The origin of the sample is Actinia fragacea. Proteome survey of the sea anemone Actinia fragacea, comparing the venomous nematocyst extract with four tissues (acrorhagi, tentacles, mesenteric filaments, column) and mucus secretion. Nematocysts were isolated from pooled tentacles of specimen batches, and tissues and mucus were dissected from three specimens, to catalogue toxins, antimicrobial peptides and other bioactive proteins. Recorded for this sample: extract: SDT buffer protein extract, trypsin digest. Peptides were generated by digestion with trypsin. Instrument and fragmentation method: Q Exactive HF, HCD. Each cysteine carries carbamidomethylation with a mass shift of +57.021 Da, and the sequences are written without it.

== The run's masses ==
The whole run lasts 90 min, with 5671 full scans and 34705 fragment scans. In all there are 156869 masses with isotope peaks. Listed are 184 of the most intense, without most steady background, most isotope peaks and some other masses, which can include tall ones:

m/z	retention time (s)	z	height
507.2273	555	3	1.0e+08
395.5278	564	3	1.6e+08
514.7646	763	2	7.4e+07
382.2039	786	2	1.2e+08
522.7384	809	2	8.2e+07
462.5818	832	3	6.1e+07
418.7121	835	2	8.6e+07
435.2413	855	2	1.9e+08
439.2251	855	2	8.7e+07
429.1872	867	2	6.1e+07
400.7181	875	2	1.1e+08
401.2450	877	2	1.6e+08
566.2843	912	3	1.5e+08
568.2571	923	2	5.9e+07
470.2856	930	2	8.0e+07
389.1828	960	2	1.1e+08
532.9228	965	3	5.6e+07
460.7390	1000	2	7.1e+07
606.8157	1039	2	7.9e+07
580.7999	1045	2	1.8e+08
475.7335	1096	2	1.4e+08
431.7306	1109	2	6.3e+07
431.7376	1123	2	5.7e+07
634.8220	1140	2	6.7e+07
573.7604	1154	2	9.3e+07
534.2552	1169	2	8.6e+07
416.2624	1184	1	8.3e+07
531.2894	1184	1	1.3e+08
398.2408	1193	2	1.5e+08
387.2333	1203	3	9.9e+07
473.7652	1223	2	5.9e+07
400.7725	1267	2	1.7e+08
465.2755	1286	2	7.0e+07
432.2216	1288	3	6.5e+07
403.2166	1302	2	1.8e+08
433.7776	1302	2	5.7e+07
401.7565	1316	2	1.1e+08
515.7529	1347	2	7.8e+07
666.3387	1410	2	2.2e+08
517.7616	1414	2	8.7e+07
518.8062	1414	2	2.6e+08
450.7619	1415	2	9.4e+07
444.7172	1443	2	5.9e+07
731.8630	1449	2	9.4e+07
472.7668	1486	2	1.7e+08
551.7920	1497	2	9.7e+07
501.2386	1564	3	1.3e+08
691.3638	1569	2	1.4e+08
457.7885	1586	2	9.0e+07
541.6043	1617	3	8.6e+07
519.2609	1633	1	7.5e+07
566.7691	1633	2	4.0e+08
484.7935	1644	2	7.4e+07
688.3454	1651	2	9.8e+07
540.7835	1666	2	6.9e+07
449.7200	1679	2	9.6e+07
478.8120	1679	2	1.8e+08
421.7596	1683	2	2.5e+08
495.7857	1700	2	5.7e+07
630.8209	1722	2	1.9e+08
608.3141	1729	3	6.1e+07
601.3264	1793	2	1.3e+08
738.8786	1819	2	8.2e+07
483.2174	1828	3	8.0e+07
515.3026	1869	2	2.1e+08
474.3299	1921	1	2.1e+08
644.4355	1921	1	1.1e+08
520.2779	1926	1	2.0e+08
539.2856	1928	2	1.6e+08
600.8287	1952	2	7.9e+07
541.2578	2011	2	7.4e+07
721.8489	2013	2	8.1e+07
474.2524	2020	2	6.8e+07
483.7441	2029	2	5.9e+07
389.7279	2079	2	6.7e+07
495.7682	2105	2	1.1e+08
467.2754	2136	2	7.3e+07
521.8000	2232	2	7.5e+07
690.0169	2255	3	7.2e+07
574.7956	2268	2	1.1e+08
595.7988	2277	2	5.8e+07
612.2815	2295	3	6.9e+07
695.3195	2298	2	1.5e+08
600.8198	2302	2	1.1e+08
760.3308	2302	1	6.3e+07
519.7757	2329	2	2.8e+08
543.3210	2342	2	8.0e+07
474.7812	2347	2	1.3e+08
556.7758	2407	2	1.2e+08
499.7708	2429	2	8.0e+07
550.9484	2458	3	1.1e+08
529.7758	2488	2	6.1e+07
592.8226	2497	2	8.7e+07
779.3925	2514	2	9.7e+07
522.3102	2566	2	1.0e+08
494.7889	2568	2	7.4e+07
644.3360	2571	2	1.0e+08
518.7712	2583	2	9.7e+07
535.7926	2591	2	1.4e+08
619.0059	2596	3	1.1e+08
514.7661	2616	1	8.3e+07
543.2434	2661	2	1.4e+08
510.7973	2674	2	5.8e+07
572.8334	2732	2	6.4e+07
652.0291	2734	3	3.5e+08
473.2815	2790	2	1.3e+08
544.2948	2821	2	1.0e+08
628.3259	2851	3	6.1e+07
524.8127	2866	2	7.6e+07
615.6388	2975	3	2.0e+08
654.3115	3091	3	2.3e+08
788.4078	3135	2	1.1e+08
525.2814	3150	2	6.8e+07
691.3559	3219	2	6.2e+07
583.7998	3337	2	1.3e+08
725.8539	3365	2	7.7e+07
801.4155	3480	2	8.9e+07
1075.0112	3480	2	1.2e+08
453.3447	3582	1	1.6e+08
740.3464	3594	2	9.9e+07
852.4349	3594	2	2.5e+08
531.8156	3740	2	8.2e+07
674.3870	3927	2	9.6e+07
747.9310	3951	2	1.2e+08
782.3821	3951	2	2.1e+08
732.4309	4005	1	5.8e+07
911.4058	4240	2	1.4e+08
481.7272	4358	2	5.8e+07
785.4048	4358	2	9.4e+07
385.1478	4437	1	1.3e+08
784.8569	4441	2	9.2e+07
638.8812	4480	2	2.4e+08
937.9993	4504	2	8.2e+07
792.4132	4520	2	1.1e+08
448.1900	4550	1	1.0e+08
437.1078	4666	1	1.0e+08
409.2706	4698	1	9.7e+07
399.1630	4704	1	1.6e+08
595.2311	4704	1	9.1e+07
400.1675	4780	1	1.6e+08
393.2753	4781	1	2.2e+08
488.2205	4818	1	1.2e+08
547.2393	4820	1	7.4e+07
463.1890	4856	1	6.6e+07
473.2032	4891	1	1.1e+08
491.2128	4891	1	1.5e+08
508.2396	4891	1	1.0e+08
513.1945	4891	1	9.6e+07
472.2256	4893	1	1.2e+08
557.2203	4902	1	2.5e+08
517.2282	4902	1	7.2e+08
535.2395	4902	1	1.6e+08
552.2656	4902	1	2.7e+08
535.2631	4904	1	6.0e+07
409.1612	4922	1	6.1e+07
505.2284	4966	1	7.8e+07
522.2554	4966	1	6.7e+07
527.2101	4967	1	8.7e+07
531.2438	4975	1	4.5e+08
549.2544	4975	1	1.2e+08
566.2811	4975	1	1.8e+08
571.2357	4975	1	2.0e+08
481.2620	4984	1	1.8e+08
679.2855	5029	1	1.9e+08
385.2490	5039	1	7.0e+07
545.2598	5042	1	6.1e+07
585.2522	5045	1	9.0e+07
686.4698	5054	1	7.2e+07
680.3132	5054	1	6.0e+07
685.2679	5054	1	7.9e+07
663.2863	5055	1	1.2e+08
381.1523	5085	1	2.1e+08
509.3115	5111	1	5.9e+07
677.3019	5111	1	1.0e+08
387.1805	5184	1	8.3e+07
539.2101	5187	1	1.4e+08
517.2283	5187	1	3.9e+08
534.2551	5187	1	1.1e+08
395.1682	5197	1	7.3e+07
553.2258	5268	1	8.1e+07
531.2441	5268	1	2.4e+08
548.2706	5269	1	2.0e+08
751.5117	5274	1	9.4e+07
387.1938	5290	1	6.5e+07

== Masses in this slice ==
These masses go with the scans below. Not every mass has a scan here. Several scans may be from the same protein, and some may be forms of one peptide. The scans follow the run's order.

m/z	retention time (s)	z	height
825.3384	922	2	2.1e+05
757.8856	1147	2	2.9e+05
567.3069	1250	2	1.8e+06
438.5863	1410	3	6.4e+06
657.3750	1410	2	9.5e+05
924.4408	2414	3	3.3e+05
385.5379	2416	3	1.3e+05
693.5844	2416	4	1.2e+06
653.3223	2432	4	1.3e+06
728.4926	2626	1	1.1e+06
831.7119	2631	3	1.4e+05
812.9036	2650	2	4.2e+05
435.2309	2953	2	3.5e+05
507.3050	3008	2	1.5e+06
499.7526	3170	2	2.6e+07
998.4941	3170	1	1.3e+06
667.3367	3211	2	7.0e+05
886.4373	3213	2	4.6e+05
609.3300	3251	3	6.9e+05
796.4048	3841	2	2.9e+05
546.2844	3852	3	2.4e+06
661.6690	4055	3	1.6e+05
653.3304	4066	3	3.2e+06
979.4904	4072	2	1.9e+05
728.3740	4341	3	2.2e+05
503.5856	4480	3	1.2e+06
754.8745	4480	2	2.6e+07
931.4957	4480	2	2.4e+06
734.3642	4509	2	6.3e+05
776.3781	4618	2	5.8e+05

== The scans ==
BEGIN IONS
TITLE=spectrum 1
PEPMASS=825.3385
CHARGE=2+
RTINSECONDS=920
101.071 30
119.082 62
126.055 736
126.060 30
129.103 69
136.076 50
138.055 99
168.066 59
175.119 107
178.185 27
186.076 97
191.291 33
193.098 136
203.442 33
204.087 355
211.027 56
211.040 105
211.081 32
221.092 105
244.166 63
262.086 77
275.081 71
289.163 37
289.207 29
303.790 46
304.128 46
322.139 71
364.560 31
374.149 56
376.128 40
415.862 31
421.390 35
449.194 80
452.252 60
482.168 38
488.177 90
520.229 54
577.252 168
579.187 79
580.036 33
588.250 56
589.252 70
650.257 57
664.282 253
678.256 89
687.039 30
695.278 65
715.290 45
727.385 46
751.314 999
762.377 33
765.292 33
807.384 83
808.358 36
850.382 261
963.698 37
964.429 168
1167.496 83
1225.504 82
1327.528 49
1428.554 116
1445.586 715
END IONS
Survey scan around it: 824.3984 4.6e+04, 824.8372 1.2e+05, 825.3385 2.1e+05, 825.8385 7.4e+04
Peptide call: unassigned

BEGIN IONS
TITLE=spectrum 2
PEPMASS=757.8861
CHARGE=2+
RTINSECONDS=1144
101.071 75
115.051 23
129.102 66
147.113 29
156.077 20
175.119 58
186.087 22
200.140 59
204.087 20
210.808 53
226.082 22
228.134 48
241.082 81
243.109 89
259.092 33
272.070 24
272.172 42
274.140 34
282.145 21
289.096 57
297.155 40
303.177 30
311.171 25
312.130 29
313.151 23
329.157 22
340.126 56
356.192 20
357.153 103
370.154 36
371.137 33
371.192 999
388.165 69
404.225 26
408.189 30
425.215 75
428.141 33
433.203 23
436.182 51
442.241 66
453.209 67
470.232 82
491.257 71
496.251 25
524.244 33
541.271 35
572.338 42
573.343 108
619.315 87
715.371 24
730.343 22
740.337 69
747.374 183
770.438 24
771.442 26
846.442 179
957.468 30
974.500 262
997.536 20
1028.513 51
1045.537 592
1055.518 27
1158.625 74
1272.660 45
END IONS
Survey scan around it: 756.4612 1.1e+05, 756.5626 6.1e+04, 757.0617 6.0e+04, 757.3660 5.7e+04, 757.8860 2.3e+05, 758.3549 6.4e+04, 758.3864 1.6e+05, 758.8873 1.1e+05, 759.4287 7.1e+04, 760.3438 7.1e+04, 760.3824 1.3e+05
Peptide call: GGQNIAQVQQSTGAR
Confidence: very high, 99%
Source protein: RNA-binding protein Nova-1-like isoform X1 (LOC116301726, A0A6P8IIV0, Actinia tenebrosa)
Explained peaks: 101.071 (Q immonium), 115.051 (b2), 175.119 (y1), 186.087 (internal GQ), 200.140 (internal NI-CO), 226.082 (b3-NH3), 228.134 (internal NI), 243.109 (b3), 303.177 (y3), 329.157 (a4), 340.126 (b4-NH3), 356.192 (internal QNI), 357.153 (b4), 404.225 (y4), 442.241 (a5), 453.209 (b5-NH3), 470.232 (b5), 491.257 (y5), 524.244 (b6-NH3), 541.271 (b6), 619.315 (y6), 730.343 (y7-NH3), 747.374 (y7), 846.442 (y8), 957.468 (y9-NH3), 974.500 (y9), 1028.513 (y10-NH3), 1045.537 (y10), 1158.625 (y11), 1272.660 (y12)

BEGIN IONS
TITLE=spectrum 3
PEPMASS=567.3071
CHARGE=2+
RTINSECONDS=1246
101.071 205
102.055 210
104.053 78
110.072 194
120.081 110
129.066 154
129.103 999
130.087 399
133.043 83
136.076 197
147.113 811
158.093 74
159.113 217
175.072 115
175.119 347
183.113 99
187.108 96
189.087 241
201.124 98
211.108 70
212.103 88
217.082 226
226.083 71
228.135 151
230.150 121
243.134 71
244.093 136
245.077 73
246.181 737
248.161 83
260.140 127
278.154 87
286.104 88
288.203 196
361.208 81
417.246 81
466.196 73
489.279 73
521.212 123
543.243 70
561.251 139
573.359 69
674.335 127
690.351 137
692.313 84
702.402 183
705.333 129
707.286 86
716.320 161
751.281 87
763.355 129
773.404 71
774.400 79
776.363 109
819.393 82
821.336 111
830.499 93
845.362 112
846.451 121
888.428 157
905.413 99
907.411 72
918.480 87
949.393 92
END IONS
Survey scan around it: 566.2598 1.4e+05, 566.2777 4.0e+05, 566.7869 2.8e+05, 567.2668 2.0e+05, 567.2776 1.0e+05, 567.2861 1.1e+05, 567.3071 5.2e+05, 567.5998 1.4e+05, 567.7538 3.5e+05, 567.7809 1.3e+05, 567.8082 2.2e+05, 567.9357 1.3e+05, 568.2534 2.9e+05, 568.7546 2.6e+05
Peptide call: DSTKQ(deam)LVDVK
Confidence: very high, 99%
Source protein: Melanotransferrin-like (LOC116296457, A0A6P8HY86, Actinia tenebrosa)
Explained peaks: 129.103 (y1-H2O), 130.087 (y1-NH3), 147.113 (y1), 175.072 (a2), 246.181 (y2), 286.104 (b3-H2O), 361.208 (y3), 543.243 (b5-H2O), 561.251 (b5), 573.359 (y5), 674.335 (b6), 702.402 (y6), 773.404 (b7), 830.499 (y7), 888.428 (b8)

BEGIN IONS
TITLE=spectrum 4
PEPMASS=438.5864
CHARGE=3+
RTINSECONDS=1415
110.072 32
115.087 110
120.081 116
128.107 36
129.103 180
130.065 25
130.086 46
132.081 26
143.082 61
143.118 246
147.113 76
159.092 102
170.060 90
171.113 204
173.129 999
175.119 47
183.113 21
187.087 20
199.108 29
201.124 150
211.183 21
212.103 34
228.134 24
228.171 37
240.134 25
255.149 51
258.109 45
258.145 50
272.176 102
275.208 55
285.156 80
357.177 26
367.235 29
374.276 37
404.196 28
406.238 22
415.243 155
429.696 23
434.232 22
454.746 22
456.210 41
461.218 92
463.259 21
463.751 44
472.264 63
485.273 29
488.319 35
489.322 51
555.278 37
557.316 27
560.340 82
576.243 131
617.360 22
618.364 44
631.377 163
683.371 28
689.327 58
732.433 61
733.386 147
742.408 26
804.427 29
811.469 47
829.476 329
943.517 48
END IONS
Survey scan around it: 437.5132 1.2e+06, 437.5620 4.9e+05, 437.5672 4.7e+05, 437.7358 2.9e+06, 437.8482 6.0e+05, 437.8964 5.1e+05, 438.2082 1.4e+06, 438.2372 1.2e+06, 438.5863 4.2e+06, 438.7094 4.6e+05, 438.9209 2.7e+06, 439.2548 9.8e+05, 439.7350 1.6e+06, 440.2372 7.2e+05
Peptide call: SLGLNPTAGEVKK
Confidence: very high, 99%
Source protein: Myosin-2 essential light chain-like (LOC116297489, A0A6P8I212, Actinia tenebrosa)
Explained peaks: 129.103 (y1-H2O), 130.086 (y1-NH3), 143.118 (internal LG-CO), 147.113 (y1), 171.113 (internal LG), 173.129 (a2), 183.113 (b2-H2O), 199.108 (internal PT), 201.124 (b2), 212.103 (internal NP), 228.134 (internal LN), 228.171 (internal VK), 240.134 (b3-H2O), 258.109 (internal AGE), 258.145 (b3), 275.208 (y2), 285.156 (internal GLN), 357.177 (internal AGEV), 374.276 (y3), 406.238 (y8-H2O++), 415.243 (y8++), 456.210 (internal PTAGE), 463.259 (y9-H2O++), 463.751 (y9-NH3++), 472.264 (y9++), 485.273 (b5), 555.278 (internal PTAGEV), 557.316 (y11++), 560.340 (y5), 631.377 (y6), 683.371 (b7), 811.469 (y8-H2O), 829.476 (y8), 943.517 (y9)

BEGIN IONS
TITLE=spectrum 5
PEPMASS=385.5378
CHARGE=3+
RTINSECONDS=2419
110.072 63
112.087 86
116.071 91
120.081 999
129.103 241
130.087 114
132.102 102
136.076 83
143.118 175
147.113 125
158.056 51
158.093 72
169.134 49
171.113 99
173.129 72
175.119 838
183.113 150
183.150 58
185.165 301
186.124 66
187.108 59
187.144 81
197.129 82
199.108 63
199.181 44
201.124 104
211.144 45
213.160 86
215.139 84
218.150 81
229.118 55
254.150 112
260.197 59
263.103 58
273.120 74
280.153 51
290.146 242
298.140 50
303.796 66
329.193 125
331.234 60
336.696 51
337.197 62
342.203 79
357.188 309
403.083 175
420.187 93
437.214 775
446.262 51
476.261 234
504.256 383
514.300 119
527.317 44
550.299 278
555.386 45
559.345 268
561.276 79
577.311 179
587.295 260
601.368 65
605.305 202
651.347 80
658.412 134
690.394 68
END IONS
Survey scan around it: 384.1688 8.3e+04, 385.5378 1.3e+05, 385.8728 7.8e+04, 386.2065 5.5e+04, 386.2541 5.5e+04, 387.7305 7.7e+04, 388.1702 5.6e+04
Peptide call: REAFTLFDR
Confidence: very high, 99%
Source protein: Myosin-2 essential light chain-like (LOC116297489, A0A6P8I212, Actinia tenebrosa)
Explained peaks: 112.087 (R-NH3 immonium), 120.081 (F immonium), 158.093 (y1-NH3), 175.119 (y1), 187.144 (internal TL-CO), 197.129 (internal TL-H2O), 215.139 (internal TL), 263.103 (internal FD), 273.120 (y2-NH3), 290.146 (y2), 329.193 (a3), 357.188 (b3), 420.187 (y3-NH3), 437.214 (y3), 476.261 (a4), 504.256 (b4), 550.299 (y4), 577.311 (a5), 587.295 (b5-H2O), 605.305 (b5), 651.347 (y5)

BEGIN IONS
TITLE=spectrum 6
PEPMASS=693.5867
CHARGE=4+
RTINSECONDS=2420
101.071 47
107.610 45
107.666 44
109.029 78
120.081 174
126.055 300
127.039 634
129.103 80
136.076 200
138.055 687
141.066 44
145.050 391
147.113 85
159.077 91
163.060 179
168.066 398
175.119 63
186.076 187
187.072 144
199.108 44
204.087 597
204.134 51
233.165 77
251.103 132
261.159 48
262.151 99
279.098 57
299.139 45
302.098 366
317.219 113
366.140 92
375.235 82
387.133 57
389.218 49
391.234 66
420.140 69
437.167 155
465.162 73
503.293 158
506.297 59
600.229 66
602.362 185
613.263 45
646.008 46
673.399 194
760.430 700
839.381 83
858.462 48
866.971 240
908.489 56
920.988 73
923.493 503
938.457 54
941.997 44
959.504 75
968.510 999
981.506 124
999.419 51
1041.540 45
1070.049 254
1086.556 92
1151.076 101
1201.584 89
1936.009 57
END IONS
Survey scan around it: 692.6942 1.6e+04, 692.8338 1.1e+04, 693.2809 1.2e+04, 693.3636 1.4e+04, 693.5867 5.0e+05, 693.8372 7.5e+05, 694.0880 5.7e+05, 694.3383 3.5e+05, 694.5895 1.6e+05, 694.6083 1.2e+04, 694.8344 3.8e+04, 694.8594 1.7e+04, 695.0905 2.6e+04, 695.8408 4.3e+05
Peptide call: LFQVDHSKN(HexNAc2Hex3Fuc1)FSILGK
Confidence: high, 90%
Source protein: Mammalian ependymin-related protein 1-like (LOC116299581, A0A6P8I695, Actinia tenebrosa)
Explained peaks: 101.071 (Q immonium), 120.081 (F immonium), 129.103 (y1-H2O), 138.055 (oxonium HexNAc fragment), 147.113 (y1), 168.066 (oxonium HexNAc-2H2O), 186.076 (oxonium HexNAc-H2O), 204.087 (oxonium HexNAc), 204.134 (y2), 233.165 (a2), 261.159 (b2), 317.219 (y3), 366.140 (oxonium HexHexNAc), 389.218 (b3), 646.008 (Y1+++), 760.430 (y7-H2O), 866.971 (Y0++), 968.510 (Y1++), 1041.540 (Y1+Fuc++), 1070.049 (Y2++), 1151.076 (Y3++), 1936.009 (Y1)

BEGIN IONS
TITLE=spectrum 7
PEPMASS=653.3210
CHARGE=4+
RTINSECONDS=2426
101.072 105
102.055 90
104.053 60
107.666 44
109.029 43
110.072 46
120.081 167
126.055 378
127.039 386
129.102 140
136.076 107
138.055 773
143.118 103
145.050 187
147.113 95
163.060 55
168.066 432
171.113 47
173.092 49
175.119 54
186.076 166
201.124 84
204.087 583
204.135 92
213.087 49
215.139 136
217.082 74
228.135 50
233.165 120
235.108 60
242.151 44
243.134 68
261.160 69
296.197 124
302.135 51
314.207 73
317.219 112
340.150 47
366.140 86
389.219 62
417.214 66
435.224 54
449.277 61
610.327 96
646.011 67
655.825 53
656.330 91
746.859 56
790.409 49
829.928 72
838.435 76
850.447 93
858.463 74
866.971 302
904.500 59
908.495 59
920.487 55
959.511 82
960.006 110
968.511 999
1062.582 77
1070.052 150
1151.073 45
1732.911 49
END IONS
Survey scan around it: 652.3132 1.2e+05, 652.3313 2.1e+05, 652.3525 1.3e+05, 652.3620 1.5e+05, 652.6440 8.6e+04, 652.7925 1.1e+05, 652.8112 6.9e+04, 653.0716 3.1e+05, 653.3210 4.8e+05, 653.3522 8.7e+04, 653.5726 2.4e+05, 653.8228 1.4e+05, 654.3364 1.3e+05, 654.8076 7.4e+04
Peptide call: LFQVDHSKNFSILGK plus an N-glycan near 876 Da; its composition is open, taking the precursor as the M+1 isotope peak
Confidence: high, 90%
Source protein: Mammalian ependymin-related protein 1-like (LOC116299581, A0A6P8I695, Actinia tenebrosa)
Explained peaks: 101.072 (Q immonium), 110.072 (H immonium), 120.081 (F immonium), 129.102 (y1-H2O), 138.055 (oxonium HexNAc fragment), 143.118 (internal LG-CO), 147.113 (y1), 168.066 (oxonium HexNAc-2H2O), 171.113 (internal LG), 186.076 (oxonium HexNAc-H2O), 201.124 (internal SI), 204.087 (oxonium HexNAc), 204.135 (y2), 228.135 (internal QV), 233.165 (a2), 235.108 (internal FS), 261.160 (b2), 296.197 (internal SIL-H2O), 314.207 (internal SIL), 317.219 (y3), 366.140 (oxonium HexHexNAc), 389.219 (b3), 435.224 (b11+++), 646.011 (Y1+++), 866.971 (Y0++), 968.511 (Y1++), 1070.052 (Y2++), 1151.073 (Y3++)

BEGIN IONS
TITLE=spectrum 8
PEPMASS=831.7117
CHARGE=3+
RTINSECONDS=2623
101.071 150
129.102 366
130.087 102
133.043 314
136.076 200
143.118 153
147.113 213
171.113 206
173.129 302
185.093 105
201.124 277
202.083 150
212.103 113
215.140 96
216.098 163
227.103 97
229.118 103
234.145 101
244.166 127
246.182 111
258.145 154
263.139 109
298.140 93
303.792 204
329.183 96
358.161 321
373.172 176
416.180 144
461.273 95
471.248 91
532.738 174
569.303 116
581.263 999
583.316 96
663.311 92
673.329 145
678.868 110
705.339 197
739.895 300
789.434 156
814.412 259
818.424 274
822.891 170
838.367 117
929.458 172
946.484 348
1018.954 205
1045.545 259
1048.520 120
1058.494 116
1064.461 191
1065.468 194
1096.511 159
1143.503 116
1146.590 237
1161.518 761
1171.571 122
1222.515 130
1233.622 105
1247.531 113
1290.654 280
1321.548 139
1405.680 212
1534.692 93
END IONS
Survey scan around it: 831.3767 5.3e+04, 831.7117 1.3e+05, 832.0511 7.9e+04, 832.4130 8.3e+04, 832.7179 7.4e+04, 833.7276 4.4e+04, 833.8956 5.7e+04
Peptide call: DKGLENLCQLCPPESQCAASSK via the M+1 peak
Confidence: high, 90%
Source protein: Melanotransferrin-like (LOC116296457, A0A6P8HY86, Actinia tenebrosa)
Explained peaks: 101.071 (Q immonium), 129.102 (y1-H2O), 130.087 (y1-NH3), 133.043 (C(cam) immonium), 147.113 (y1), 227.103 (b2-NH3), 234.145 (y2), 263.139 (b5-H2O++), 532.738 (y10++), 581.263 (y11++), 838.367 (y8), 1058.494 (b9), 1064.461 (y10), 1065.468 (y10 13C), 1143.503 (y11-H2O), 1161.518 (y11), 1171.571 (b10), 1321.548 (y12)

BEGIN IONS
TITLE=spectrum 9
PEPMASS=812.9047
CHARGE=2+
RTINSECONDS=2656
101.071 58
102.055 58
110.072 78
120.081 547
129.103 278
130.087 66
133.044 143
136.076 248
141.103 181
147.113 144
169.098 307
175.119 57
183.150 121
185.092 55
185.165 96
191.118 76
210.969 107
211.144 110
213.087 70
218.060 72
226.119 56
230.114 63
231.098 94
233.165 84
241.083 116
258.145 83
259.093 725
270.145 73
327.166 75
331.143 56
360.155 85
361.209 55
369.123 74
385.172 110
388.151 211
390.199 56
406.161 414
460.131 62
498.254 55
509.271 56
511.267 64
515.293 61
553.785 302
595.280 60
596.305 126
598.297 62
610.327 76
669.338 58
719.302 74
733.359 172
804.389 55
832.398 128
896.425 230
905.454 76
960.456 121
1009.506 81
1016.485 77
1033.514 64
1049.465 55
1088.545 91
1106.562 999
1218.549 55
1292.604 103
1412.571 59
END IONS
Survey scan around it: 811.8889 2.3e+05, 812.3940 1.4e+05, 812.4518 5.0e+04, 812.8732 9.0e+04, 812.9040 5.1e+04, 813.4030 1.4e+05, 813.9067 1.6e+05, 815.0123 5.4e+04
Peptide call: EEFLPIYHSAYQK
Confidence: very high, 99%
Source protein: Myosin-2 essential light chain-like (LOC116297489, A0A6P8I212, Actinia tenebrosa)
Explained peaks: 101.071 (Q immonium), 102.055 (a1), 110.072 (H immonium), 120.081 (F immonium), 129.103 (y1-H2O), 130.087 (y1-NH3), 136.076 (Y immonium), 147.113 (y1), 183.150 (internal LP-CO), 211.144 (internal LP), 231.098 (a2), 241.083 (b2-H2O), 258.145 (y2-NH3), 259.093 (b2), 388.151 (b3-H2O), 390.199 (internal EFL), 406.161 (b3), 509.271 (y4), 511.267 (internal PIYH), 553.785 (y9++), 596.305 (y5), 598.297 (internal PIYHS), 610.327 (y10++), 669.338 (internal PIYHSA), 733.359 (y6), 804.389 (parent-NH3++), 896.425 (y7), 1009.506 (y8), 1088.545 (y9-H2O), 1106.562 (y9)

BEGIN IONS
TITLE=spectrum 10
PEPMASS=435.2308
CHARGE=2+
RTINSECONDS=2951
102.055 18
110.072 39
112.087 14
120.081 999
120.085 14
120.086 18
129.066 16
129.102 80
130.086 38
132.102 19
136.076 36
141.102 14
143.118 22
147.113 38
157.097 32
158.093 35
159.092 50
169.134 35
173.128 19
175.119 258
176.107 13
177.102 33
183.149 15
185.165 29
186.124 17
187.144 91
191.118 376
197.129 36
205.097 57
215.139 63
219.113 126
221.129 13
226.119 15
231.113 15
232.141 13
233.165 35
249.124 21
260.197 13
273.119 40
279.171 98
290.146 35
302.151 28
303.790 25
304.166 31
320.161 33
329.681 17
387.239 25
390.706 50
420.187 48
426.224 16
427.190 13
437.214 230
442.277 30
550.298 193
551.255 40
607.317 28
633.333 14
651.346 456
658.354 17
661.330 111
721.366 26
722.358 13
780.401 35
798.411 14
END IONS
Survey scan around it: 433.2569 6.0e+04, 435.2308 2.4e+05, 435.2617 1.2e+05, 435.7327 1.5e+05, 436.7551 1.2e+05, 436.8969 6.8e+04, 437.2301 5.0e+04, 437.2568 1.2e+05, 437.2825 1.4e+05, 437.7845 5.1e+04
Relative to scan 5, this peptide measures about 285.14 Da lighter. The peaks in common include that scan's y1, y2, y3, y4 and y5. Shifted by that mass: that scan's b4 to 219.113 (b2 here), b5 to 320.161 (b3 here).
Peptide call: AFTLFDR
Confidence: very high, 99%
Source protein: Myosin-2 essential light chain-like (LOC116297489, A0A6P8I212, Actinia tenebrosa)
Explained peaks: 112.087 (R-NH3 immonium), 120.081 (F immonium), 158.093 (y1-NH3), 175.119 (y1), 187.144 (internal TL-CO), 191.118 (a2), 197.129 (internal TL-H2O), 215.139 (internal TL), 219.113 (b2), 221.129 (internal FT-CO), 231.113 (internal FT-H2O), 249.124 (internal FT), 273.119 (y2-NH3), 290.146 (y2), 302.151 (b3-H2O), 320.161 (b3), 390.706 (y6-H2O++), 420.187 (y3-NH3), 426.224 (parent-H2O++), 437.214 (y3), 550.298 (y4), 633.333 (y5-H2O), 651.346 (y5), 780.401 (y6-H2O), 798.411 (y6)

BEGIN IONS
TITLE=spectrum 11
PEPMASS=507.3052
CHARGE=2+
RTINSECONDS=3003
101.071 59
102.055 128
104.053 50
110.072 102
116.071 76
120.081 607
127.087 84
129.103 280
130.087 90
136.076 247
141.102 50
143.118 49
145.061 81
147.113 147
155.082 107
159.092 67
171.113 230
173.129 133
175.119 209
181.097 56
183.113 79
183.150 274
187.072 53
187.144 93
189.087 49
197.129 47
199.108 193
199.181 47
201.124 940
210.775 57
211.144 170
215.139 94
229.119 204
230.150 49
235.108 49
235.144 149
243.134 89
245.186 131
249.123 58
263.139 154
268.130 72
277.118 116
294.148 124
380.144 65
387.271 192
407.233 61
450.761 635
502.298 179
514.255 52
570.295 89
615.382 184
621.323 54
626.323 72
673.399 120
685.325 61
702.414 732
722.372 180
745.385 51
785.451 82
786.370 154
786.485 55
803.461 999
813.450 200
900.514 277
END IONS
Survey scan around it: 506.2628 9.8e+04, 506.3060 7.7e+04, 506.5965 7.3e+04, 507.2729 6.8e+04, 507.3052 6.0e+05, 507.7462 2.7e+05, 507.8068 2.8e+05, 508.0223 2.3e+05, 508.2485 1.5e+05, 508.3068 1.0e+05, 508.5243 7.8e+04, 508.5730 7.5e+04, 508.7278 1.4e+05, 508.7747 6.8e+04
Peptide call: LPTSLDVLR
Confidence: very high, 99%
Source protein: Melanotransferrin-like (LOC116296457, A0A6P8HY86, Actinia tenebrosa)
Explained peaks: 175.119 (y1), 183.150 (a2), 211.144 (b2), 387.271 (y3), 450.761 (y8++), 502.298 (y4), 615.382 (y5), 702.414 (y6), 785.451 (y7-H2O), 803.461 (y7), 900.514 (y8)

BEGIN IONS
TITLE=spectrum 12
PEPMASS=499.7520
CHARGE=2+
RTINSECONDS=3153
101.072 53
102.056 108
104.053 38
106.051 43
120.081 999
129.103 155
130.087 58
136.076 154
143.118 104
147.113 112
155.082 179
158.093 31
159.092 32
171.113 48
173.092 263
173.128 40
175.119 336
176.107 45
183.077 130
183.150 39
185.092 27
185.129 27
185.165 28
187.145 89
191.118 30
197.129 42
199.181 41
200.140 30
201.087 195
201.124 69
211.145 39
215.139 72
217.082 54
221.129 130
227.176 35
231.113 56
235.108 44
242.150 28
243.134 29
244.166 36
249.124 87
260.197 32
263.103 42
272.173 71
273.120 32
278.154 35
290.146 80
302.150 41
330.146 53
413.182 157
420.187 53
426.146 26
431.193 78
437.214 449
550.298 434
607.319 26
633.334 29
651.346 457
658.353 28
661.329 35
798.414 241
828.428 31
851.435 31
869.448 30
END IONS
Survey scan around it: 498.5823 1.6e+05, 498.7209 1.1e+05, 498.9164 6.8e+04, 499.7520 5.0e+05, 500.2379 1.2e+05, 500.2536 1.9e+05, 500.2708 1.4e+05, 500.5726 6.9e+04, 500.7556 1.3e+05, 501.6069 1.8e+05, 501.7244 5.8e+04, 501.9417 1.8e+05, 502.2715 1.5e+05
Relative to scan 10, this peptide measures about 129.04 Da heavier. Shared peaks include that scan's y1, y2, y3, y4, y5 and y6.
Peptide call: EAFTLFDR
Confidence: very high, 99%
Source protein: Myosin-2 essential light chain-like (LOC116297489, A0A6P8I212, Actinia tenebrosa)
Explained peaks: 102.056 (a1), 120.081 (F immonium), 158.093 (y1-NH3), 173.092 (a2), 175.119 (y1), 183.077 (b2-H2O), 187.145 (internal TL-CO), 197.129 (internal TL-H2O), 201.087 (b2), 215.139 (internal TL), 221.129 (internal FT-CO), 231.113 (internal FT-H2O), 235.108 (internal FD-CO), 249.124 (internal FT), 263.103 (internal FD), 273.120 (y2-NH3), 290.146 (y2), 330.146 (b3-H2O), 420.187 (y3-NH3), 431.193 (b4-H2O), 437.214 (y3), 550.298 (y4), 633.334 (y5-H2O), 651.346 (y5), 798.414 (y6), 851.435 (y7-H2O), 869.448 (y7)

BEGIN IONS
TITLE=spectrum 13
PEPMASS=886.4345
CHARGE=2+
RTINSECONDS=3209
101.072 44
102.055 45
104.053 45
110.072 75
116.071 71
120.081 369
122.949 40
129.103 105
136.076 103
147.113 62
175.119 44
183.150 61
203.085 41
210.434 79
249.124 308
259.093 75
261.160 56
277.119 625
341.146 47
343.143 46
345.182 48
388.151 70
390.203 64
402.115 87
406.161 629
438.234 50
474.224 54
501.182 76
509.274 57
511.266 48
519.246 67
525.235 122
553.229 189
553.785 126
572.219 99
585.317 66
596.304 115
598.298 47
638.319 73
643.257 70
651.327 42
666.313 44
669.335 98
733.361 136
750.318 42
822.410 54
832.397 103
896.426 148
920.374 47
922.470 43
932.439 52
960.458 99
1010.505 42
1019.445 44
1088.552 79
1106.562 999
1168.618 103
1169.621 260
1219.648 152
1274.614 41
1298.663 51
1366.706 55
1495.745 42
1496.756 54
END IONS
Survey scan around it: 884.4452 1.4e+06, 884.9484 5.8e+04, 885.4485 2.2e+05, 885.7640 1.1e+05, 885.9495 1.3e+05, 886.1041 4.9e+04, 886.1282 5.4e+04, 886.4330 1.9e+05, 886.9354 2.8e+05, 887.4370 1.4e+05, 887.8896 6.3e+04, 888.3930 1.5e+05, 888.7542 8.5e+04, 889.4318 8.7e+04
Against scan 9, this peptide measures about 147.06 Da heavier. The peaks in common include that scan's y1, y4, y5, y6, y7, y9 and y9++. Moved by the same mass: that scan's b2 to 406.161 (b3 here), b3 to 553.229 (b4 here).
Peptide call: FEEFLPIYHSAYQK
Confidence: very high, 99%
Source protein: Myosin-2 essential light chain-like (LOC116297489, A0A6P8I212, Actinia tenebrosa)
Explained peaks: 101.072 (Q immonium), 102.055 (E immonium), 110.072 (H immonium), 120.081 (F immonium), 129.103 (y1-H2O), 136.076 (Y immonium), 147.113 (y1), 249.124 (a2), 259.093 (internal EE), 261.160 (internal FL), 277.119 (b2), 388.151 (b3-H2O), 390.203 (internal EFL), 406.161 (b3), 438.234 (y3), 509.274 (y4), 511.266 (internal PIYH), 519.246 (internal EEFL), 525.235 (a4), 553.229 (b4), 553.785 (y9++), 596.304 (y5), 598.298 (internal PIYHS), 638.319 (a5), 666.313 (b5), 669.335 (internal PIYHSA), 733.361 (y6), 896.426 (y7), 1088.552 (y9-H2O), 1106.562 (y9), 1219.648 (y10), 1366.706 (y11), 1495.745 (y12), 1496.756 (y12 13C)

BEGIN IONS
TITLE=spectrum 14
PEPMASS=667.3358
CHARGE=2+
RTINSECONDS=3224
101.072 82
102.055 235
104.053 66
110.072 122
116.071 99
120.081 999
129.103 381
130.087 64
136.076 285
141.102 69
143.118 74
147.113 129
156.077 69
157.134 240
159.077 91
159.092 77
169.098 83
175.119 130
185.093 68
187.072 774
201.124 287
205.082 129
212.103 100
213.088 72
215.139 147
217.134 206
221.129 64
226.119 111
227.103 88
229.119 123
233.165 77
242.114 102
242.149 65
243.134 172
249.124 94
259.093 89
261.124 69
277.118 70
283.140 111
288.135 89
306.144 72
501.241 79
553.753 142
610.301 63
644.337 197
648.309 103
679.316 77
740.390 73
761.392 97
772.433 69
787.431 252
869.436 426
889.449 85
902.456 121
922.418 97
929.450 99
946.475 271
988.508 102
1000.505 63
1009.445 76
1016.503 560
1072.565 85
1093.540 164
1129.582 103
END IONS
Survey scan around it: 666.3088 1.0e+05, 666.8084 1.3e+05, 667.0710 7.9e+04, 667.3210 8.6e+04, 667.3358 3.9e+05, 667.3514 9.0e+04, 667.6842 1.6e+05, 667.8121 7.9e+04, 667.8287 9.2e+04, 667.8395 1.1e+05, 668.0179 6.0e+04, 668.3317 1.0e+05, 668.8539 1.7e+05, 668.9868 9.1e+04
Peptide call: KANPSLEEFIEG
Confidence: moderate, 70%
Source protein: Myosin-2 essential light chain-like (LOC116297489, A0A6P8I212, Actinia tenebrosa), if the peptide is right
Explained peaks: 102.055 (E immonium), 120.081 (F immonium), 187.072 (y2-H2O), 205.082 (y2), 283.140 (internal ANP), 740.390 (b7), 869.436 (b8), 988.508 (a9), 1016.503 (b9), 1129.582 (b10)

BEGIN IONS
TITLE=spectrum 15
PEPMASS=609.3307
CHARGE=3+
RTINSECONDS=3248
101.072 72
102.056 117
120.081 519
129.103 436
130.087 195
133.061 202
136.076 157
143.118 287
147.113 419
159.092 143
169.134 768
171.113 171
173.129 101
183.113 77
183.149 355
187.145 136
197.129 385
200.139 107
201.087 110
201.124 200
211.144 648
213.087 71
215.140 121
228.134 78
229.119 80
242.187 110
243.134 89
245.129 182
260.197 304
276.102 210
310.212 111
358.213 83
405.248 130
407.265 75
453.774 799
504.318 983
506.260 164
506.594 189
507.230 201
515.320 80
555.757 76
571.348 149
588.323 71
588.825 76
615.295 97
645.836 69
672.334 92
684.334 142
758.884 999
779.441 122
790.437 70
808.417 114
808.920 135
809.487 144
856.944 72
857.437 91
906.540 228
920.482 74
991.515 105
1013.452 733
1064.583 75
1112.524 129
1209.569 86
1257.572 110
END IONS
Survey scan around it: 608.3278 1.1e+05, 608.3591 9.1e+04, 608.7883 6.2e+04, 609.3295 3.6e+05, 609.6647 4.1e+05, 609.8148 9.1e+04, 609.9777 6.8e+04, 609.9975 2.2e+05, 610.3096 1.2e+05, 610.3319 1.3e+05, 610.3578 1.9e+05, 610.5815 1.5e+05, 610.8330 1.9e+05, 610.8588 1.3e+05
Peptide call: LPVPEDGRIETDPFLK
Confidence: very high, 99%
Source protein: Glycolipid transfer protein-like (LOC116305754, A0A6P8IWT3, Actinia tenebrosa)
Explained peaks: 102.056 (E immonium), 120.081 (F immonium), 129.103 (y1-H2O), 130.087 (y1-NH3), 147.113 (y1), 183.149 (a2), 211.144 (b2), 242.187 (y2-H2O), 260.197 (y2), 310.212 (b3), 358.213 (internal PFL), 407.265 (b4), 504.318 (y4), 506.260 (y13+++), 506.594 (y13+++ 13C), 588.323 (y10++), 588.825 (y10++ 13C), 645.836 (y11++), 758.884 (y13++), 808.417 (y14++), 808.920 (y14++ 13C), 856.944 (y15++)

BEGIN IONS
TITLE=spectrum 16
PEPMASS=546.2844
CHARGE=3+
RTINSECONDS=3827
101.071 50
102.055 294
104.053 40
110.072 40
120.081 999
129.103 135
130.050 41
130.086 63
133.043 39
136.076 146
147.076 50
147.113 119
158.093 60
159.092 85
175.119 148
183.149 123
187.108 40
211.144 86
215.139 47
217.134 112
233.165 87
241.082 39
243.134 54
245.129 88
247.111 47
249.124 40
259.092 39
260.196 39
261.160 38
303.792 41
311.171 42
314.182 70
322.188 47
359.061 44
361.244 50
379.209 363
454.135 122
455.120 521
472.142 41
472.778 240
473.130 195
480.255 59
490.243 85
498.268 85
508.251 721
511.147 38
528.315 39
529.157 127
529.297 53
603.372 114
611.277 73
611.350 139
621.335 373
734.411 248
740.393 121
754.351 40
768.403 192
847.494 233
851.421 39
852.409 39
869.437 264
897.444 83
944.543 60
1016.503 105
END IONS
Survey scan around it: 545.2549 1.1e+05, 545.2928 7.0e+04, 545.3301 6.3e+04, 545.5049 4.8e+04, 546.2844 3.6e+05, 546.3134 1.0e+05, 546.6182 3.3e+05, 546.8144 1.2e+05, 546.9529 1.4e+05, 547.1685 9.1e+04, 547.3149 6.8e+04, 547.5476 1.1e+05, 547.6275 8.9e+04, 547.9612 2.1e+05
Peptide call: KANPSLEEFIEGFR
Confidence: very high, 99%
Source protein: Myosin-2 essential light chain-like (LOC116297489, A0A6P8I212, Actinia tenebrosa)
Explained peaks: 102.055 (E immonium), 120.081 (F immonium), 158.093 (y1-NH3), 175.119 (y1), 215.139 (internal LE-CO), 233.165 (internal FI-CO), 241.082 (internal EE-H2O), 243.134 (internal LE), 259.092 (internal EE), 261.160 (internal FI), 311.171 (y5++), 314.182 (b3), 322.188 (y2), 379.209 (y3), 480.255 (b5-H2O), 490.243 (y4-H2O), 498.268 (b5), 508.251 (y4), 611.350 (b6), 621.335 (y5), 740.393 (b7), 768.403 (y6), 851.421 (b8-H2O), 852.409 (b8-NH3), 869.437 (b8), 897.444 (y7), 1016.503 (b9)

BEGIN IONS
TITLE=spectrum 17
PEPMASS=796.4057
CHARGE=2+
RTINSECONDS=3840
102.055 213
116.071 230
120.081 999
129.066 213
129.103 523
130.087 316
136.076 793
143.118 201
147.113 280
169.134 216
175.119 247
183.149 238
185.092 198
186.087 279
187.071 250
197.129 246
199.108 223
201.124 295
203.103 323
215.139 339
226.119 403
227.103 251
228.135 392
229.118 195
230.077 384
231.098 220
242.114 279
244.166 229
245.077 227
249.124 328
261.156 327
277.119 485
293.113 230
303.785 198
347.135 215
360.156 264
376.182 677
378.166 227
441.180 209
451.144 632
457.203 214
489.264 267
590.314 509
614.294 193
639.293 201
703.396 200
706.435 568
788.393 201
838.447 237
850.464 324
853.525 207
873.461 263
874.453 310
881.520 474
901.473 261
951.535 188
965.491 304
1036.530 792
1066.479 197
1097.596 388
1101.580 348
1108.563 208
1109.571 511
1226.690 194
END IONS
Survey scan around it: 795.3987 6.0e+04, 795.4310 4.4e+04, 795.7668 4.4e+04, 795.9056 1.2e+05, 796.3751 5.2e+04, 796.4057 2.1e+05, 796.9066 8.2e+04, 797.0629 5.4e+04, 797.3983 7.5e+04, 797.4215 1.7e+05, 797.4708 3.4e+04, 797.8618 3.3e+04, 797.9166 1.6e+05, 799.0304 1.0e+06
Peptide call: INDNVADFITLN(deam)GGK
Confidence: very high, 99%
Source protein: Melanotransferrin-like (LOC116296457, A0A6P8HY86, Actinia tenebrosa)
Explained peaks: 120.081 (F immonium), 129.103 (y1-H2O), 130.087 (y1-NH3), 147.113 (y1), 228.135 (b2), 230.077 (internal N(deam)GG), 261.156 (y3), 376.182 (y4), 457.203 (b4), 489.264 (y5), 590.314 (y6), 703.396 (y7), 850.464 (y8), 965.491 (y9), 1036.530 (y10)

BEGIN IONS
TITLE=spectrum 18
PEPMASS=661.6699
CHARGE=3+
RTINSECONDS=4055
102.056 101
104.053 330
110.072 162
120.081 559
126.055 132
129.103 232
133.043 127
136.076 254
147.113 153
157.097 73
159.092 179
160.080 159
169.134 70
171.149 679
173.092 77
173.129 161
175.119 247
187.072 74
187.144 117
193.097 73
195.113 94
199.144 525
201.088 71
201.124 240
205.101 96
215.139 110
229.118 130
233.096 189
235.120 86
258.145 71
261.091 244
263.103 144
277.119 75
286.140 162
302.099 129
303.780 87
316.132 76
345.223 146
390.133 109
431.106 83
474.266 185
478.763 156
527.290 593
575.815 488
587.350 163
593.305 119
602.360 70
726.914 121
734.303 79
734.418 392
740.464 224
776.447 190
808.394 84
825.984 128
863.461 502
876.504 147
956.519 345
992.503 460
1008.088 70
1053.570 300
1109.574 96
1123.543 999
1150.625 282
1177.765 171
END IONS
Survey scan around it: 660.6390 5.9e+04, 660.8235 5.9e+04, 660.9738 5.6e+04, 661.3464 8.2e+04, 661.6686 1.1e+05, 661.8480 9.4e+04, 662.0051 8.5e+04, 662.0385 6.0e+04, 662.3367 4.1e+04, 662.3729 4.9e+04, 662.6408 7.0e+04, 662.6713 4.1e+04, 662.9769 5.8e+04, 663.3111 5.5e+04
Peptide call: FDADDGLVPPPFDITHVK
Confidence: high, 90%
Source protein: N-acetyl-D-glucosamine kinase (LOC116301978, A0A6P8IJX4, Actinia tenebrosa)
Explained peaks: 110.072 (H immonium), 120.081 (F immonium), 129.103 (y1-H2O), 147.113 (y1), 263.103 (b2), 286.140 (internal DGL), 302.099 (internal DAD), 316.132 (b3-H2O), 478.763 (y8++), 527.290 (y9++), 575.815 (y10++), 734.303 (b7), 956.519 (y8), 1053.570 (y9), 1150.625 (y10)

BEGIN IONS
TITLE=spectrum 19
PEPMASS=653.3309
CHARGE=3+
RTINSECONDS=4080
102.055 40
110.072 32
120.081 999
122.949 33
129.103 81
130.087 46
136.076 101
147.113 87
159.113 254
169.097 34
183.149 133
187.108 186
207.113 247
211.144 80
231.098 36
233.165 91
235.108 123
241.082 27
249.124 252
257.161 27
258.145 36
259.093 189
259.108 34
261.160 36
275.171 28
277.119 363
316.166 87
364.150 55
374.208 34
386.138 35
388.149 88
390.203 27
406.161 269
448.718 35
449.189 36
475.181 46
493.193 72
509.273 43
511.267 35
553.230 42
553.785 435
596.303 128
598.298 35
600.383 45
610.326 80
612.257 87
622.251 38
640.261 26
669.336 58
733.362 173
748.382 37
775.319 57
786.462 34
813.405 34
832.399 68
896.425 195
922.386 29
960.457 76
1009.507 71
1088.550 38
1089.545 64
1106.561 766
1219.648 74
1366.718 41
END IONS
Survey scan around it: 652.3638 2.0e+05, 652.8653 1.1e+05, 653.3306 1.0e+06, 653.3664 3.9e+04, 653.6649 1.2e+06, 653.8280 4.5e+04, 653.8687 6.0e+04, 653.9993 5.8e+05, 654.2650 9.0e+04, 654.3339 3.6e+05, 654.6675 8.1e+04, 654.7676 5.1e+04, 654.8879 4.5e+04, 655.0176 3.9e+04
Compared with scan 13, this peptide measures about 186.12 Da heavier. Recurring here: that scan's y4, y5, y6, y7, y9, y9++, y10 and y11.
Peptide call: VSFEEFLPIYHSAYQK
Confidence: very high, 99%
Source protein: Myosin-2 essential light chain-like (LOC116297489, A0A6P8I212, Actinia tenebrosa)
Explained peaks: 102.055 (E immonium), 110.072 (H immonium), 120.081 (F immonium), 129.103 (y1-H2O), 130.087 (y1-NH3), 136.076 (Y immonium), 147.113 (y1), 159.113 (a2), 169.097 (b2-H2O), 183.149 (internal LP-CO), 187.108 (b2), 207.113 (internal SF-CO), 211.144 (internal LP), 231.098 (internal EE-CO), 233.165 (internal FL-CO), 235.108 (internal SF), 241.082 (internal EE-H2O), 249.124 (internal FE-CO), 257.161 (y2-H2O), 258.145 (y2-NH3), 259.093 (internal EE), 259.108 (internal FE-H2O), 261.160 (internal FL), 275.171 (y2), 277.119 (internal FE), 316.166 (b3-H2O), 364.150 (internal SFE), 374.208 (internal PIY), 388.149 (internal FEE-H2O), 390.203 (internal EFL), 406.161 (internal FEE), 448.718 (y7++), 493.193 (internal SFEE), 509.273 (y4), 511.267 (internal PIYH), 553.230 (internal FEEF), 553.785 (y9++), 596.303 (y5), 598.298 (internal PIYHS), 610.326 (y10++), 669.336 (internal PIYHSA), 733.362 (y6), 748.382 (y12++), 896.425 (y7), 1009.507 (y8), 1088.550 (y9-H2O), 1089.545 (y9-NH3), 1106.561 (y9), 1219.648 (y10), 1366.718 (y11)

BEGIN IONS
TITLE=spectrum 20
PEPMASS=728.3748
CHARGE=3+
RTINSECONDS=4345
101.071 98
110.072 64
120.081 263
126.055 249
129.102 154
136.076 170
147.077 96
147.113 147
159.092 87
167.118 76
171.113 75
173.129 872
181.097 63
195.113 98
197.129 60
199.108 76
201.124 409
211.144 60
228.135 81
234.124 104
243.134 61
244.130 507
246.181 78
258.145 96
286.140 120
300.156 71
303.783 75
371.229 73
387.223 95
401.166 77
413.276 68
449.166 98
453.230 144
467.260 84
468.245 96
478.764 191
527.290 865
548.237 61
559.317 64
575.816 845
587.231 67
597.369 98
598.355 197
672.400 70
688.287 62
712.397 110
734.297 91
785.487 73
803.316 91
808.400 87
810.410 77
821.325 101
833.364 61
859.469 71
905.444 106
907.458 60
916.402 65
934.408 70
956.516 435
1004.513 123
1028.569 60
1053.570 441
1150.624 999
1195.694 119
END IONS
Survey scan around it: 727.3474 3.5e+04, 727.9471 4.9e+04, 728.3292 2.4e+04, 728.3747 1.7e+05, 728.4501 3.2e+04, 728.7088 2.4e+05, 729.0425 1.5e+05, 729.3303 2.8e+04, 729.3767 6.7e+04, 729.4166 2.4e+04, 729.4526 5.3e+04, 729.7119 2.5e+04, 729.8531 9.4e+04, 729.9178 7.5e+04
Against scan 18, this peptide measures about 200.11 Da heavier. Shared peaks include that scan's y1, y8, y8++, y9, y9++, y10 and y10++. Shifted by that mass: scan 18's b7 to 934.408 (b9 here).
Peptide call: TVFDADDGLVPPPFDITHVK
Confidence: very high, 99%
Source protein: N-acetyl-D-glucosamine kinase (LOC116301978, A0A6P8IJX4, Actinia tenebrosa)
Explained peaks: 110.072 (H immonium), 120.081 (F immonium), 129.102 (y1-H2O), 147.113 (y1), 167.118 (internal PP-CO), 171.113 (internal GL), 173.129 (a2), 195.113 (internal PP), 197.129 (internal VP), 201.124 (b2), 246.181 (y2), 286.140 (internal DGL), 401.166 (internal DDGL), 449.166 (internal FDAD), 467.260 (y4-NH3), 478.764 (y8++), 527.290 (y9++), 575.816 (y10++), 597.369 (y5), 712.397 (y6), 803.316 (b8-H2O), 821.325 (b8), 859.469 (y7), 916.402 (b9-H2O), 934.408 (b9), 956.516 (y8), 1053.570 (y9), 1150.624 (y10)

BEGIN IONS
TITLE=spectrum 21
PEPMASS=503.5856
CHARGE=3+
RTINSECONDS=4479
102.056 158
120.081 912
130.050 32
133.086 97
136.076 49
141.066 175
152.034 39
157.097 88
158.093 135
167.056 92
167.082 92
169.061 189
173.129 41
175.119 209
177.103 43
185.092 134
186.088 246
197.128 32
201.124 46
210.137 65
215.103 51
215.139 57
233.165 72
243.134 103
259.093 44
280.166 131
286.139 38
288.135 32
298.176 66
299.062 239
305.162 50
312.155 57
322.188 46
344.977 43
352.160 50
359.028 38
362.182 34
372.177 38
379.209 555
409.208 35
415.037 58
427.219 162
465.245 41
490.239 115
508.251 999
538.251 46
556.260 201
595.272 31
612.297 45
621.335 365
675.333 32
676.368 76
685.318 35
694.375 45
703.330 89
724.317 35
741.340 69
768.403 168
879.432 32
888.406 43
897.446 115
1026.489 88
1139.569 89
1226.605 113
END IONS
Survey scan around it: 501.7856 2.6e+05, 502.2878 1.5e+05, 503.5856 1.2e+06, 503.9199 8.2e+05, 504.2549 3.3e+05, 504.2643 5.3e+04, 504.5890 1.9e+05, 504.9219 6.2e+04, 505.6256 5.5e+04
Compared with scan 16, this peptide measures about 128.10 Da lighter. Recurring here: that scan's y1, y2, y3, y4, y5, y6 and y7. Moved by the same mass: scan 16's b3 to 186.088 (b2 here), b7 to 612.297 (b6 here), b8 to 741.340 (b7 here), b9 to 888.406 (b8 here).
Peptide call: ANPSLEEFIEGFR
Confidence: very high, 99%
Source protein: Myosin-2 essential light chain-like (LOC116297489, A0A6P8I212, Actinia tenebrosa)
Explained peaks: 102.056 (E immonium), 120.081 (F immonium), 157.097 (internal PS-CO), 158.093 (a2), 167.082 (internal PS-H2O), 169.061 (b2-NH3), 173.129 (internal SL-CO), 175.119 (y1), 185.092 (internal PS), 186.088 (b2), 201.124 (internal SL), 215.139 (internal LE-CO), 243.134 (internal LE), 259.093 (internal EE), 280.166 (internal PSL-H2O), 298.176 (internal PSL), 305.162 (y2-NH3), 322.188 (y2), 352.160 (b4-H2O), 362.182 (y3-NH3), 372.177 (internal LEE), 379.209 (y3), 427.219 (internal PSLE), 465.245 (b5-H2O), 490.239 (y4-H2O), 508.251 (y4), 556.260 (internal PSLEE), 595.272 (b6-NH3), 612.297 (b6), 621.335 (y5), 703.330 (internal PSLEEF), 724.317 (b7-NH3), 741.340 (b7), 768.403 (y6), 879.432 (y7-H2O), 888.406 (b8), 897.446 (y7), 1026.489 (y8), 1139.569 (y9), 1226.605 (y10)

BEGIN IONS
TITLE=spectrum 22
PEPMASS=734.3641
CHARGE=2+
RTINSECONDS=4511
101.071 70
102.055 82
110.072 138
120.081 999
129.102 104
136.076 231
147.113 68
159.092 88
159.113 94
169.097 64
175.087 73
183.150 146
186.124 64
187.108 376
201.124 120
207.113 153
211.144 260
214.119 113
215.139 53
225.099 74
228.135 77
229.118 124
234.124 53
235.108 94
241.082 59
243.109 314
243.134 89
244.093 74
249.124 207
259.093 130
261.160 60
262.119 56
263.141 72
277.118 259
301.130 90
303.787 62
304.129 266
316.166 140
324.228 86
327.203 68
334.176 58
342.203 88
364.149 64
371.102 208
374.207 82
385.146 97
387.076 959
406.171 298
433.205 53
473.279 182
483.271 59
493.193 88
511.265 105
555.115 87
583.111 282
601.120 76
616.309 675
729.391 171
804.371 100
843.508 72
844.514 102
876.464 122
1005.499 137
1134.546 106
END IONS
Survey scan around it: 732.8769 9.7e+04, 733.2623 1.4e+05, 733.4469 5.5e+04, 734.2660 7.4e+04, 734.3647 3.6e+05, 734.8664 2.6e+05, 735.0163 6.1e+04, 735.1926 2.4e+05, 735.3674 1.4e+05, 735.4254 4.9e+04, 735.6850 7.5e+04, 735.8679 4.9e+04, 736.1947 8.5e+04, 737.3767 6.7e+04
Against scan 19, this peptide measures about 490.26 Da lighter. Shared peaks include scan 19's b2. Moved by the same mass: scan 19's y6 to 243.109 (y2 here), y7 to 406.171 (y3 here), y9 to 616.309 (y5 here), y10 to 729.391 (y6 here), y11 to 876.464 (y7 here).
Peptide call: VSFEEFLPIYHS
Confidence: very high, 99%
Source protein: Myosin-2 essential light chain-like (LOC116297489, A0A6P8I212, Actinia tenebrosa)
Explained peaks: 102.055 (E immonium), 110.072 (H immonium), 120.081 (F immonium), 136.076 (Y immonium), 159.113 (a2), 169.097 (b2-H2O), 187.108 (b2), 225.099 (y2-H2O), 243.109 (y2), 316.166 (b3-H2O), 324.228 (internal LPI), 334.176 (b3), 364.149 (internal SFE), 374.207 (internal PIY), 406.171 (y3), 493.193 (internal SFEE), 511.265 (internal PIYH), 616.309 (y5), 729.391 (y6), 876.464 (y7), 1005.499 (y8), 1134.546 (y9)

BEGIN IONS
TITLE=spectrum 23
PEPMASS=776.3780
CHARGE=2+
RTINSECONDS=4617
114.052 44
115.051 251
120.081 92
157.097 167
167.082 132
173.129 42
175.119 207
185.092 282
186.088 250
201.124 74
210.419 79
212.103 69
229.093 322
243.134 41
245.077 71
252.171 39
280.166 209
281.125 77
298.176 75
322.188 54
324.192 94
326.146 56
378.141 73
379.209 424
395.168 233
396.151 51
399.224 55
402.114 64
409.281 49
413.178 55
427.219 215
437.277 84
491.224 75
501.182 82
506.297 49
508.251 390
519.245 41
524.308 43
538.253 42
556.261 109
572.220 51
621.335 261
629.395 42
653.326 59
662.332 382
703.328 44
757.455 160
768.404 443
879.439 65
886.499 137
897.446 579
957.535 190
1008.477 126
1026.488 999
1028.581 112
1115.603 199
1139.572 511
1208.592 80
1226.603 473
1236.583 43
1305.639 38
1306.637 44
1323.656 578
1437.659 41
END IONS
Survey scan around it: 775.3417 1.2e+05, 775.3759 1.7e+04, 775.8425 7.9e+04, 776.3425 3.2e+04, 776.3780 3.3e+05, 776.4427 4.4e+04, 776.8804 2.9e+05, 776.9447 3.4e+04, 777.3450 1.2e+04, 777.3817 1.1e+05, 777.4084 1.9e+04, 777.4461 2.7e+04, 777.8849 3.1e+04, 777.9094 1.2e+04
Against scan 21, the neutral mass is about 43.01 Da heavier. The peaks in common include that scan's y3, y4, y5, y6, y7, y8, y9 and y10. Shifted by that mass: scan 21's b2 to 229.093.
Peptide call: (carb)-ANPSLEEFIEGFR
Confidence: high, 90%
Source protein: Myosin-2 essential light chain-like (LOC116297489, A0A6P8I212, Actinia tenebrosa)
Explained peaks: 115.051 (b1), 120.081 (F immonium), 157.097 (internal PS-CO), 167.082 (internal PS-H2O), 173.129 (internal SL-CO), 175.119 (y1), 185.092 (internal PS), 201.124 (internal SL), 212.103 (internal NP), 229.093 (b2), 243.134 (internal LE), 280.166 (internal PSL-H2O), 298.176 (internal PSL), 322.188 (y2), 326.146 (b3), 379.209 (y3), 395.168 (b4-H2O), 396.151 (b4-NH3), 413.178 (b4), 427.219 (internal PSLE), 491.224 (y4-NH3), 508.251 (y4), 519.245 (internal LEEF), 556.261 (internal PSLEE), 621.335 (y5), 653.326 (y11-H2O++), 662.332 (y11++), 703.328 (internal PSLEEF), 768.404 (y6), 879.439 (y7-H2O), 897.446 (y7), 1008.477 (y8-H2O), 1026.488 (y8), 1139.572 (y9), 1208.592 (y10-H2O), 1226.603 (y10), 1305.639 (y11-H2O), 1306.637 (y11-NH3), 1323.656 (y11)

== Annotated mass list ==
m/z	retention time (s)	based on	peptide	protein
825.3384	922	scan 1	not assigned	-
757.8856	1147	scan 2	GGQNIAQVQQSTGAR	RNA-binding protein Nova-1-like isoform X1 (A0A6P8IIV0)
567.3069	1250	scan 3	DSTKQ(deam)LVDVK	Melanotransferrin-like (A0A6P8HY86)
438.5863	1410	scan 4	SLGLNPTAGEVKK	Myosin-2 essential light chain-like (A0A6P8I212)
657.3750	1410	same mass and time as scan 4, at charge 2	SLGLNPTAGEVKK	Myosin-2 essential light chain-like (A0A6P8I212)
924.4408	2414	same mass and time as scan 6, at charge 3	LFQVDHSKN(HexNAc2Hex3Fuc1)FSILGK	Mammalian ependymin-related protein 1-like (A0A6P8I695)
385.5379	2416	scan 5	REAFTLFDR	Myosin-2 essential light chain-like (A0A6P8I212)
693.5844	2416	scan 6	LFQVDHSKN(HexNAc2Hex3Fuc1)FSILGK	Mammalian ependymin-related protein 1-like (A0A6P8I695)
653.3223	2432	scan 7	LFQVDHSKNFSILGK, glycosylated (about 876 Da of glycan, composition uncertain), taking the precursor as the M+1 isotope peak	Mammalian ependymin-related protein 1-like (A0A6P8I695)
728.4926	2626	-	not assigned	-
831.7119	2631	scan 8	DKGLENLCQLCPPESQCAASSK via the M+1 peak	Melanotransferrin-like (A0A6P8HY86)
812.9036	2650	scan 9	EEFLPIYHSAYQK	Myosin-2 essential light chain-like (A0A6P8I212)
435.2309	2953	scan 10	AFTLFDR	Myosin-2 essential light chain-like (A0A6P8I212)
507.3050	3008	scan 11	LPTSLDVLR	Melanotransferrin-like (A0A6P8HY86)
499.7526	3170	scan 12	EAFTLFDR	Myosin-2 essential light chain-like (A0A6P8I212)
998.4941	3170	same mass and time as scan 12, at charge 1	EAFTLFDR	Myosin-2 essential light chain-like (A0A6P8I212)
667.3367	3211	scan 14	KANPSLEEFIEG (uncertain)	Myosin-2 essential light chain-like (A0A6P8I212), if the peptide is right
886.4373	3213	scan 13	FEEFLPIYHSAYQK	Myosin-2 essential light chain-like (A0A6P8I212)
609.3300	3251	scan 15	LPVPEDGRIETDPFLK	Glycolipid transfer protein-like (A0A6P8IWT3)
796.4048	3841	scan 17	INDNVADFITLN(deam)GGK	Melanotransferrin-like (A0A6P8HY86)
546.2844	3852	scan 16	KANPSLEEFIEGFR	Myosin-2 essential light chain-like (A0A6P8I212)
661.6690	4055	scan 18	FDADDGLVPPPFDITHVK	N-acetyl-D-glucosamine kinase (A0A6P8IJX4)
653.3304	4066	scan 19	VSFEEFLPIYHSAYQK	Myosin-2 essential light chain-like (A0A6P8I212)
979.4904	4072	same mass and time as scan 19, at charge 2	VSFEEFLPIYHSAYQK	Myosin-2 essential light chain-like (A0A6P8I212)
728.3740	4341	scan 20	TVFDADDGLVPPPFDITHVK	N-acetyl-D-glucosamine kinase (A0A6P8IJX4)
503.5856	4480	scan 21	ANPSLEEFIEGFR	Myosin-2 essential light chain-like (A0A6P8I212)
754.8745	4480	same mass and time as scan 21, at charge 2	ANPSLEEFIEGFR	Myosin-2 essential light chain-like (A0A6P8I212)
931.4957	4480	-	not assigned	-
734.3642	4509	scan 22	VSFEEFLPIYHS	Myosin-2 essential light chain-like (A0A6P8I212)
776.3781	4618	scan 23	(carb)-ANPSLEEFIEGFR	Myosin-2 essential light chain-like (A0A6P8I212)

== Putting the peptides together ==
- Scans 3, 8, 11 and 17: 4 peptides of Melanotransferrin-like (LOC116296457, A0A6P8HY86, Actinia tenebrosa). These scans cover residues 71-85, 185-206, 231-239 and 333-342 of its 394 residues.
- Scans 4, 5, 9, 10, 12, 13, 16, 19, 21, 22 and 23: 10 peptides of Myosin-2 essential light chain-like (LOC116297489, A0A6P8I212, Actinia tenebrosa). These scans cover residues 13-21, 38-50 and 60-89 of its 146 residues. Scan 14 may belong here too.
- Scans 18 and 20: 2 peptides of N-acetyl-D-glucosamine kinase (LOC116301978, A0A6P8IJX4, Actinia tenebrosa). These scans cover residues 170-189 of its 344 residues.